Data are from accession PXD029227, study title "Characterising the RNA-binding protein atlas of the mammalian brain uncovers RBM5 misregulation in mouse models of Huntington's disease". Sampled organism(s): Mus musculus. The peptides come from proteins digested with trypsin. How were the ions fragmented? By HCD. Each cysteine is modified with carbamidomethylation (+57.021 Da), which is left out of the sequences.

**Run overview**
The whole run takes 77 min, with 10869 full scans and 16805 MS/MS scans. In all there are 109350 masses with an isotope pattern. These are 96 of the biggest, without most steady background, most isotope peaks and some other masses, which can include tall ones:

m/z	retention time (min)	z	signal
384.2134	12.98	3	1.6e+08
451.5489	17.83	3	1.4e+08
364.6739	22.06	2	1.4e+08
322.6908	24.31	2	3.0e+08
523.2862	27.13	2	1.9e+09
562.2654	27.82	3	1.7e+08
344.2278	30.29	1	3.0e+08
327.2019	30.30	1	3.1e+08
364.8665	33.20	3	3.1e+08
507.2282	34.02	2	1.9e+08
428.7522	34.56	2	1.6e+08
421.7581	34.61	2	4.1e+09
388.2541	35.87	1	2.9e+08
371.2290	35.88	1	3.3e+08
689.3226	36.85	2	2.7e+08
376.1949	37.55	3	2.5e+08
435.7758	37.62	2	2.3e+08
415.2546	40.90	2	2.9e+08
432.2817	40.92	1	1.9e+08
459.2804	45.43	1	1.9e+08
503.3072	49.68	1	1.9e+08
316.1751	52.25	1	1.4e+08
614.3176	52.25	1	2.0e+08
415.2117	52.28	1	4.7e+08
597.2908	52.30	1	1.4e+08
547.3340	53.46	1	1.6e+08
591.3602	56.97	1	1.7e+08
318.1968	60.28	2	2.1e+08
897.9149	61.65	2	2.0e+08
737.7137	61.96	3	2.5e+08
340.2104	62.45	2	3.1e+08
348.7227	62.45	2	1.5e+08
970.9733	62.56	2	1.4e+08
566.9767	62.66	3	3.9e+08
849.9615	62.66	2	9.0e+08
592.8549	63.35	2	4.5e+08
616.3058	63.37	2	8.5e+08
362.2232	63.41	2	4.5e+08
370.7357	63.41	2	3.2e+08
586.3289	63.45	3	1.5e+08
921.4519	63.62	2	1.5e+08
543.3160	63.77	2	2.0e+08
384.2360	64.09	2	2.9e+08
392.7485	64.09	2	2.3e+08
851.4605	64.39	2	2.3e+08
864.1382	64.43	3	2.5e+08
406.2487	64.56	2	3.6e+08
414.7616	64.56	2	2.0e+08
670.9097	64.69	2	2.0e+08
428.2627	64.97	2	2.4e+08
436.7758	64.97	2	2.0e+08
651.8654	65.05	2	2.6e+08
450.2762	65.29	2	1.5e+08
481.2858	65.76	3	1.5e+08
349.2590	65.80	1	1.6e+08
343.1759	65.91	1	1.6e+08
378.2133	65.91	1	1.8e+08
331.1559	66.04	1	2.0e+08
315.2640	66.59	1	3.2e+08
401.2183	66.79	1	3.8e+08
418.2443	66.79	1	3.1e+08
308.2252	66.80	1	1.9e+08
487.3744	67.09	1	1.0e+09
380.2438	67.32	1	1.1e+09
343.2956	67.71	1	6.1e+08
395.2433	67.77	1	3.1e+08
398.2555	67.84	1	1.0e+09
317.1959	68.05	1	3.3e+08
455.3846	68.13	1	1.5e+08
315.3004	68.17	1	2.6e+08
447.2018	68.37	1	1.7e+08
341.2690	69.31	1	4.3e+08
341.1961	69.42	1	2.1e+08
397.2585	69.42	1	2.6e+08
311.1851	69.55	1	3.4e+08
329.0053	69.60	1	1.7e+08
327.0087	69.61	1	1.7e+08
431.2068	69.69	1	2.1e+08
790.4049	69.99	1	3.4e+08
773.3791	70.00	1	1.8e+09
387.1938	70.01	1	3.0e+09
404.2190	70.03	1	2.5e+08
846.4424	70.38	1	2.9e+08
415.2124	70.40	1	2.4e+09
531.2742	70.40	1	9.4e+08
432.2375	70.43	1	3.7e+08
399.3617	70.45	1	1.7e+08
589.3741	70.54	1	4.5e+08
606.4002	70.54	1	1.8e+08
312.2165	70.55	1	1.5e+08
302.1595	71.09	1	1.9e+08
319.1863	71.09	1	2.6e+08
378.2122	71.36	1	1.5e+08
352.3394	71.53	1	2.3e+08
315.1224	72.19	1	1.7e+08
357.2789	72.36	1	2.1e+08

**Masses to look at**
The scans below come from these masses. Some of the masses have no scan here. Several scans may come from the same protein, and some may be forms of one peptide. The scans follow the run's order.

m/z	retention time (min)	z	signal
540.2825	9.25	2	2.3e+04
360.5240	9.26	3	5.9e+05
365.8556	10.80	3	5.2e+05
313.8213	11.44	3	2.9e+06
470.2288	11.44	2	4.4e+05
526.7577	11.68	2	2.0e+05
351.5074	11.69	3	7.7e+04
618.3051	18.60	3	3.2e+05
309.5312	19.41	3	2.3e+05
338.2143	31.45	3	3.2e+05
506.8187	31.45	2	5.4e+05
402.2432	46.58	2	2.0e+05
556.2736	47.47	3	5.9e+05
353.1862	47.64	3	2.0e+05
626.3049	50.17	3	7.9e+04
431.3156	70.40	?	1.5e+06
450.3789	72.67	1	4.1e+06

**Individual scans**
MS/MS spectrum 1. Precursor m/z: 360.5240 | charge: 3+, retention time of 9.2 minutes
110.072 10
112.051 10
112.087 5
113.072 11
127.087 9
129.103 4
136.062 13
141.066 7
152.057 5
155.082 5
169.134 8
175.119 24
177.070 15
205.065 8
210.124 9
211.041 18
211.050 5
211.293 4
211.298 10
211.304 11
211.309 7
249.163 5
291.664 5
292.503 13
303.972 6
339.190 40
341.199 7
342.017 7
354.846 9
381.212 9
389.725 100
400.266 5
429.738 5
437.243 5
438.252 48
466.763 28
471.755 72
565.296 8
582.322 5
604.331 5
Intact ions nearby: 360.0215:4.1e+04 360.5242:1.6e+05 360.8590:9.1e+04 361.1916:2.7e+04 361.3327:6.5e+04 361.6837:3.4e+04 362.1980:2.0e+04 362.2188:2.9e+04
Ions assigned: 110.072 imm(H) | 112.087 imm(R-17) | 127.087 internal GP-28 | 141.066 b2-64 | 155.082 internal GP | 175.119 y1 | 177.070 a2 | 205.065 b2 | 291.664 y5^2+ | 292.503 y8^3+ | 339.190 prec-64^3+ | 341.199 y6^2+ | 354.846 prec-17^3+ | 381.212 y7-17^2+ | 389.725 y7^2+ | 429.738 y8-17^2+ | 438.252 y8^2+ | 466.763 y9^2+ | 565.296 y5-17 | 582.322 y5 | 604.331 internal PVGGHR
Leading candidate: M[Oxidation]GPPVGGHRR
Probability correct: 99%
Source protein: Heterogeneous nuclear ribonucleoprotein L (Hnrnpl, Q8R081)

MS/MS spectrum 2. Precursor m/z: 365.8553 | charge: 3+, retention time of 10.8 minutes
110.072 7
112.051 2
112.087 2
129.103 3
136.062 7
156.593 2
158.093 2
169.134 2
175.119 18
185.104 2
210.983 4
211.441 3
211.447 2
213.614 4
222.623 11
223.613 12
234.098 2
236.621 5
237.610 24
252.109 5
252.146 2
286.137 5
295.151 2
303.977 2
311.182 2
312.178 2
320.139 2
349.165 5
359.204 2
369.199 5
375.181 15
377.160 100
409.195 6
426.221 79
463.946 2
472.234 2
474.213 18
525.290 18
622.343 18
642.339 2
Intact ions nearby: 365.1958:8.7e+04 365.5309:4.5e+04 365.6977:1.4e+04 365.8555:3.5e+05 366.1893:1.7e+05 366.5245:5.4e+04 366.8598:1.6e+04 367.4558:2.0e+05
Ions assigned: 110.072 imm(H) | 112.087 imm(R-17) | 156.593 y2^2+ | 158.093 y1-17 | 175.119 y1 | 185.104 y3^2+ | 213.614 y4^2+ | 237.610 b4^2+ | 252.109 internal GGH | 286.137 b5^2+ | 295.151 y2-17 | 312.178 y2 | 320.139 b2 | 349.165 a3 | 369.199 y3 | 377.160 b3 | 409.195 y4-17 | 426.221 y4 | 474.213 b4 | 525.290 y5 | 622.343 y6
Leading candidate: RM[Dioxidation]GPPVGGHR
Probability correct: 90%
Source protein: Heterogeneous nuclear ribonucleoprotein L (Hnrnpl, Q8R081)

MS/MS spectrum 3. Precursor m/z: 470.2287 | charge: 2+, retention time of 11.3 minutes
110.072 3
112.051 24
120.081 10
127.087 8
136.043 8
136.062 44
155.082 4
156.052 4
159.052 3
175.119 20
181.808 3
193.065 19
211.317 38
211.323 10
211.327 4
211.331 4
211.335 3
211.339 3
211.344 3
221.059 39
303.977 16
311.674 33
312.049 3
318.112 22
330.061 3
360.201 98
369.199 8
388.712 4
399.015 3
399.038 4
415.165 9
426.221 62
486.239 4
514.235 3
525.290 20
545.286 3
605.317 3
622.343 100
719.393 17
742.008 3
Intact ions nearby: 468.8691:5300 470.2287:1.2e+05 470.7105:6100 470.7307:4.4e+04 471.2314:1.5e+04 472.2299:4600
Against scan 2, this peptide measures about 156.10 Da lighter. Shared peaks include that scan's y1, y3, y4, y5 and y6. Shifted by that mass: that scan's b3 to 221.059 (b2 here), b4 to 318.112 (b3 here).
Ions assigned: 110.072 imm(H) | 127.087 internal GP-28 | 136.043 a1 | 155.082 internal GP | 175.119 y1 | 193.065 a2 | 221.059 b2 | 311.674 y6^2+ | 318.112 b3 | 360.201 y7^2+ | 369.199 y3 | 388.712 y8^2+ | 415.165 b4 | 426.221 y4 | 486.239 a5 | 514.235 b5 | 525.290 y5 | 545.286 internal PPVGGH | 605.317 y6-17 | 622.343 y6 | 719.393 y7
Leading candidate: M[Dioxidation]GPPVGGHR
Probability correct: 90%
Source protein: Heterogeneous nuclear ribonucleoprotein L (Hnrnpl, Q8R081)

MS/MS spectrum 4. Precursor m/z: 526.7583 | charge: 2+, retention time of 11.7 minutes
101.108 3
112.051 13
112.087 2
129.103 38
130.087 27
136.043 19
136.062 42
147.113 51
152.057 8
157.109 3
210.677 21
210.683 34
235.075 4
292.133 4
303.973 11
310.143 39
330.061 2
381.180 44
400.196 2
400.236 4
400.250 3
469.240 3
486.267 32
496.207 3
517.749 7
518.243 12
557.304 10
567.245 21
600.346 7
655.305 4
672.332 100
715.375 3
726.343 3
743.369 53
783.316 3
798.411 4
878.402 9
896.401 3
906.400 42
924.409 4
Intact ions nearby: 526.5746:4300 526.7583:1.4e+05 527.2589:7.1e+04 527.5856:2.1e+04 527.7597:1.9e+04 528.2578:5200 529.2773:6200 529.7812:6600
Ions assigned: 101.108 imm(K) | 112.087 imm(R-17) | 129.103 y1-18 | 130.087 y1-17 | 147.113 y1 | 235.075 internal AM[Dioxidation] | 292.133 y2-18 | 310.143 y2 | 381.180 y3 | 469.240 b4-17 | 486.267 b4 | 496.207 y4 | 517.749 prec-18^2+ | 518.243 prec-17^2+ | 557.304 b5 | 567.245 y5 | 655.305 b6-17 | 672.332 b6 | 715.375 a7 | 726.343 b7-17 | 743.369 b7 | 783.316 y7 | 878.402 a8 | 896.401 y8 | 906.400 b8
Leading candidate: RLTDADAM[Dioxidation]K
Probability correct: 90%
Source protein: ATP synthase F(1) complex subunit alpha, mitochondrial (Atp5f1a, Q03265)

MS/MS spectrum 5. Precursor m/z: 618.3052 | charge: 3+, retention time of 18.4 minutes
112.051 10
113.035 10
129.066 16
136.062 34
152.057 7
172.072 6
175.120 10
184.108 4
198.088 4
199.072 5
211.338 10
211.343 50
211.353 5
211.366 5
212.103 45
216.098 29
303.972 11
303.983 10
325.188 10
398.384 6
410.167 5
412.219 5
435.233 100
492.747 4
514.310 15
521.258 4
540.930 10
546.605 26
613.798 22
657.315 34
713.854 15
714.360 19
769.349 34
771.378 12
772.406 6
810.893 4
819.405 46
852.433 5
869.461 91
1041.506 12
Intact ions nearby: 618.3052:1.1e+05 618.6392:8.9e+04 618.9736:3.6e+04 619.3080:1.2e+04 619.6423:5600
Ions assigned: 175.120 y1 | 184.108 internal NP-28 | 198.088 b2-18 | 199.072 b2-17 | 212.103 internal NP | 216.098 b2 | 325.188 internal PNL | 410.167 b4-17 | 412.219 internal PNLS | 435.233 y8^2+ | 492.747 y9^2+ | 514.310 y4 | 521.258 y10^2+ | 546.605 y16^3+ | 613.798 y12^2+ | 657.315 y13^2+ | 713.854 y14^2+ | 714.360 y14^2+ 13C | 772.406 y7 | 810.893 y16-17^2+ | 819.405 y16^2+ | 852.433 y8-17 | 869.461 y8 | 1041.506 y10
Leading candidate: TNPNLSGQGDPGSNPNKR
Probability correct: 99%
Source protein: Heterogeneous nuclear ribonucleoprotein L (Hnrnpl, Q8R081)

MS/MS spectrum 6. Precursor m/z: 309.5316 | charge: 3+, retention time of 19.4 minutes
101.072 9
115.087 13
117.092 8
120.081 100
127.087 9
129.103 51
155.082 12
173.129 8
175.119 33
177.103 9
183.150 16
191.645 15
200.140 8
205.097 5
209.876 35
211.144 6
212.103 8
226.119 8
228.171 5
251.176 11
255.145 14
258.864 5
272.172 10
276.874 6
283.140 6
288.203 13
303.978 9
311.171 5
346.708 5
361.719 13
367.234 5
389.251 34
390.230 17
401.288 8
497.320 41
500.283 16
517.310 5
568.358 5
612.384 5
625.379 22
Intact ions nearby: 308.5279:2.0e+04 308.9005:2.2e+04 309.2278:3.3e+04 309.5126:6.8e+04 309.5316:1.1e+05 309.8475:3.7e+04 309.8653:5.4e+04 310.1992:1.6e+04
Ions assigned: 101.072 imm(Q) | 175.119 y1 | 200.140 b2 | 288.203 y2 | 389.251 y3 | 500.283 y4-17 | 517.310 y4 | 612.384 y5-18
Leading candidate: AKPLQTLR
Probability correct: 99%
Source protein: BTB/POZ domain-containing protein 8 (Btbd8, D3YUB6)

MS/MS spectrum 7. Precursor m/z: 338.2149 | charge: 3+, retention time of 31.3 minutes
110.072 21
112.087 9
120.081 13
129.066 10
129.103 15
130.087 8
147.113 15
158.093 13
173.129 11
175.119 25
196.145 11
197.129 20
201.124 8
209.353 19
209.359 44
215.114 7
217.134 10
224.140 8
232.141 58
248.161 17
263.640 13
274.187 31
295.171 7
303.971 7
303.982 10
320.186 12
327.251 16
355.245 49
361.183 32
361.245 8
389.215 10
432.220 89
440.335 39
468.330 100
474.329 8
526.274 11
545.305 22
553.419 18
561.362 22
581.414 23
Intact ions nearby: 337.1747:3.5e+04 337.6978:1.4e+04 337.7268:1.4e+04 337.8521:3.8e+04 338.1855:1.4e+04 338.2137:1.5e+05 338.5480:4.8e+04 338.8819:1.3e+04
Ions assigned: 112.087 imm(R-17) | 158.093 y1-17 | 175.119 y1 | 215.114 y2-17 | 232.141 y2 | 327.251 a3 | 355.245 b3 | 361.183 y3 | 432.220 y4 | 440.335 a4 | 468.330 b4 | 545.305 y5 | 553.419 a5 | 581.414 b5
Leading candidate: RVVLLAEGR
Probability correct: 99%
Source protein: S-adenosylhomocysteine hydrolase-like protein 1 (Ahcyl1, Q80SW1)

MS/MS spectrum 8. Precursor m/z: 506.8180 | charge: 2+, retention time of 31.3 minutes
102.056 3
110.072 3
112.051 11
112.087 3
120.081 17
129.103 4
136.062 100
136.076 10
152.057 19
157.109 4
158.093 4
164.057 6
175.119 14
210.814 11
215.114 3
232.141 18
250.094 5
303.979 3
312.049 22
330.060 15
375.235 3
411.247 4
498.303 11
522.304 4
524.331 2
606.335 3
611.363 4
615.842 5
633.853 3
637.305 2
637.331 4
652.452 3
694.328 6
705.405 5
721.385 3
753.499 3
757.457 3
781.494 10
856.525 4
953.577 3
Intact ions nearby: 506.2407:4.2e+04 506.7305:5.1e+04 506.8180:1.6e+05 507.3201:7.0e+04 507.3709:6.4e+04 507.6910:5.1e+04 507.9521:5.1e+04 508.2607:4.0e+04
Ions assigned: 102.056 imm(E) | 112.087 imm(R-17) | 157.109 y1-18 | 158.093 y1-17 | 175.119 y1 | 215.114 y2-17 | 232.141 y2 | 411.247 b8-17^2+ | 498.303 prec-17^2+ | 652.452 b6 | 753.499 a7 | 757.457 y7 | 781.494 b7 | 856.525 y8
Leading candidate: RVVLLAEGR
Probability correct: 99%
Source protein: S-adenosylhomocysteine hydrolase-like protein 1 (Ahcyl1, Q80SW1)

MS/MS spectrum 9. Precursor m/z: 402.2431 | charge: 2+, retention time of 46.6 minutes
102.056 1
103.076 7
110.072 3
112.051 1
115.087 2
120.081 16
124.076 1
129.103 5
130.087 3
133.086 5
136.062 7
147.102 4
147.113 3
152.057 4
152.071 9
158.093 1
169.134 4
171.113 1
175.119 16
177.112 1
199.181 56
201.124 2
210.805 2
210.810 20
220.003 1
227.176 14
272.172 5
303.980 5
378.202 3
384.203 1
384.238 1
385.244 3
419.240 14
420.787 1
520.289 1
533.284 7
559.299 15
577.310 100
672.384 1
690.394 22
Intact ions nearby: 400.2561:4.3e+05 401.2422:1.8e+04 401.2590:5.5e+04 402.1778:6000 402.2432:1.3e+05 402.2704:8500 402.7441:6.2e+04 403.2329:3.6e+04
Ions assigned: 120.081 imm(F) | 158.093 y1-17 | 171.113 internal LG | 175.119 y1 | 199.181 a2 | 227.176 b2 | 385.244 b4 | 419.240 y3 | 520.289 y4 | 559.299 y5-18 | 577.310 y5 | 672.384 y6-18 | 690.394 y6
Leading candidate: LLGTPFR
Probability correct: 99%
Source protein: Huntingtin (Htt, P42859) (or a close relative)

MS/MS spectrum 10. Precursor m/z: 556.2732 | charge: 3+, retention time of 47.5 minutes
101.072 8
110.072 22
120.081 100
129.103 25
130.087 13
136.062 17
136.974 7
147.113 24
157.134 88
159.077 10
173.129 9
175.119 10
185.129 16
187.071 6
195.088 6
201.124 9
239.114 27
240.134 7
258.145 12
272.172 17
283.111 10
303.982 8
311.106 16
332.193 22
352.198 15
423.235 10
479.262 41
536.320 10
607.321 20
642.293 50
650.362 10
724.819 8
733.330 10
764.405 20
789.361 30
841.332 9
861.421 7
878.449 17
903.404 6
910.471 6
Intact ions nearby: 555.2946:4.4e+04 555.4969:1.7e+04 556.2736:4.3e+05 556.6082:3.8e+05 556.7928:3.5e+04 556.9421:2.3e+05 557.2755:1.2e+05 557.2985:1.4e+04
Ions assigned: 101.072 imm(Q) | 110.072 imm(H) | 120.081 imm(F) | 129.103 y1-18 | 130.087 y1-17 | 147.113 y1 | 157.134 a2 | 185.129 b2 | 239.114 internal TH | 240.134 y4^2+ | 258.145 y2-17 | 283.111 internal FM[Dioxidation]-28 | 311.106 internal FM[Dioxidation] | 332.193 y3 | 352.198 internal ITH | 423.235 b4 | 479.262 y4 | 536.320 b5 | 642.293 y5 | 650.362 b6 | 733.330 y12-17^2+ | 764.405 b7 | 789.361 y6 | 861.421 b8-17 | 878.449 b8 | 903.404 y7
Leading candidate: AITHLNNNFM[Dioxidation]FGQK
Probability correct: 90%
Source protein: Heterogeneous nuclear ribonucleoprotein L (Hnrnpl, Q8R081)

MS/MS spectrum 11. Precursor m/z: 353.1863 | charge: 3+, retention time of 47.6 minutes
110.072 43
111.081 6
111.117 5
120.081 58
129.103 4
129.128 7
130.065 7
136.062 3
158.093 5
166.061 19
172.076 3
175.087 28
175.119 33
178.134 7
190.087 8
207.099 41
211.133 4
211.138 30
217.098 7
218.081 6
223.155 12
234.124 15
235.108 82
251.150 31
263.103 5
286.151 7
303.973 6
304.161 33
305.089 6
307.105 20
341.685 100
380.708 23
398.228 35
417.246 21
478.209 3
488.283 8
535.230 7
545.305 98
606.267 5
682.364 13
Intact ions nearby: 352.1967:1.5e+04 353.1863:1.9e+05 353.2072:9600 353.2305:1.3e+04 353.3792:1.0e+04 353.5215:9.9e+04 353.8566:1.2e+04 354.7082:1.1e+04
Ions assigned: 110.072 imm(H) | 120.081 imm(F) | 158.093 y1-17 | 175.119 y1 | 223.155 internal LH-28 | 235.108 a2 | 251.150 internal LH | 263.103 b2 | 286.151 y2-18 | 304.161 y2 | 341.685 y6^2+ | 398.228 y7^2+ | 417.246 y3 | 488.283 y4 | 545.305 y5 | 682.364 y6
Leading candidate: DFLHGALER
Probability correct: 99%
Source protein: Protein unc-13 homolog A (Unc13a, Q4KUS2)

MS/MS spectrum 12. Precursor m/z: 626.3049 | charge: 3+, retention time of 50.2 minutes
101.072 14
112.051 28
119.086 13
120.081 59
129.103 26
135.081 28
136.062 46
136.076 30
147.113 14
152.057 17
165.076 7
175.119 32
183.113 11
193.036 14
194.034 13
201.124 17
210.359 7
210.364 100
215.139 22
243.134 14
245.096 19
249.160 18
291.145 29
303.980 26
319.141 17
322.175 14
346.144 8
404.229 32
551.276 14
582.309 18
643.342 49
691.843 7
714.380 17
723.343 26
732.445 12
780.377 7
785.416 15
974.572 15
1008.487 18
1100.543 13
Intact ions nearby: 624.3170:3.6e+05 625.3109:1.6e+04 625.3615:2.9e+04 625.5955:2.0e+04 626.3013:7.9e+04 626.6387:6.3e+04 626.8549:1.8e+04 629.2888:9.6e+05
Ions assigned: 120.081 imm(F) | 129.103 y1-18 | 147.113 y1 | 291.145 a4 | 319.141 b4 | 322.175 y6^2+ | 346.144 internal PM[Oxidation]T | 643.342 y6 | 714.380 y7 | 723.343 y14^2+ | 785.416 y8 | 1100.543 y11
Leading candidate: GGGFLPM[Oxidation]TPM[Oxidation]AAAPEGNVK
Probability correct: 90%
Source protein: Inositol 1,4,5-trisphosphate-gated calcium channel ITPR1 (Itpr1, P11881)

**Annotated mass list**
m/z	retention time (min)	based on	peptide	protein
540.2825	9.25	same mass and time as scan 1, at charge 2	M[Oxidation]GPPVGGHRR	Hnrnpl
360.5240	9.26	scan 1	M[Oxidation]GPPVGGHRR	Hnrnpl
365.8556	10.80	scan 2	RM[Dioxidation]GPPVGGHR	Hnrnpl
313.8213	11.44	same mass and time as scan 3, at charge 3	M[Dioxidation]GPPVGGHR	Hnrnpl
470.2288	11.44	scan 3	M[Dioxidation]GPPVGGHR	Hnrnpl
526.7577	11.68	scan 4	RLTDADAM[Dioxidation]K	Atp5f1a
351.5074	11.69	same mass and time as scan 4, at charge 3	RLTDADAM[Dioxidation]K	Atp5f1a
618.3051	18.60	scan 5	TNPNLSGQGDPGSNPNKR	Hnrnpl
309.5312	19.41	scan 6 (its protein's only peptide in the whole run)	AKPLQTLR	Btbd8 (rests on one peptide)
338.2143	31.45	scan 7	RVVLLAEGR	Ahcyl1
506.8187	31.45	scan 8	RVVLLAEGR	Ahcyl1
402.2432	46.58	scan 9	LLGTPFR	Htt (or a close relative)
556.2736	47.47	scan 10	AITHLNNNFM[Dioxidation]FGQK	Hnrnpl
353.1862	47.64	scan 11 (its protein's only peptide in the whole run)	DFLHGALER	Unc13a (rests on one peptide)
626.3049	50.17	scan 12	GGGFLPM[Oxidation]TPM[Oxidation]AAAPEGNVK	Itpr1
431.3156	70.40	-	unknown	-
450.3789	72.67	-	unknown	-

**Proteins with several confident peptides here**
- Scans 1, 2, 3, 5 and 10: 5 peptides of Heterogeneous nuclear ribonucleoprotein L (Hnrnpl, Q8R081). These scans cover residues 283-300, 341-351 and 432-445 of its 586 residues.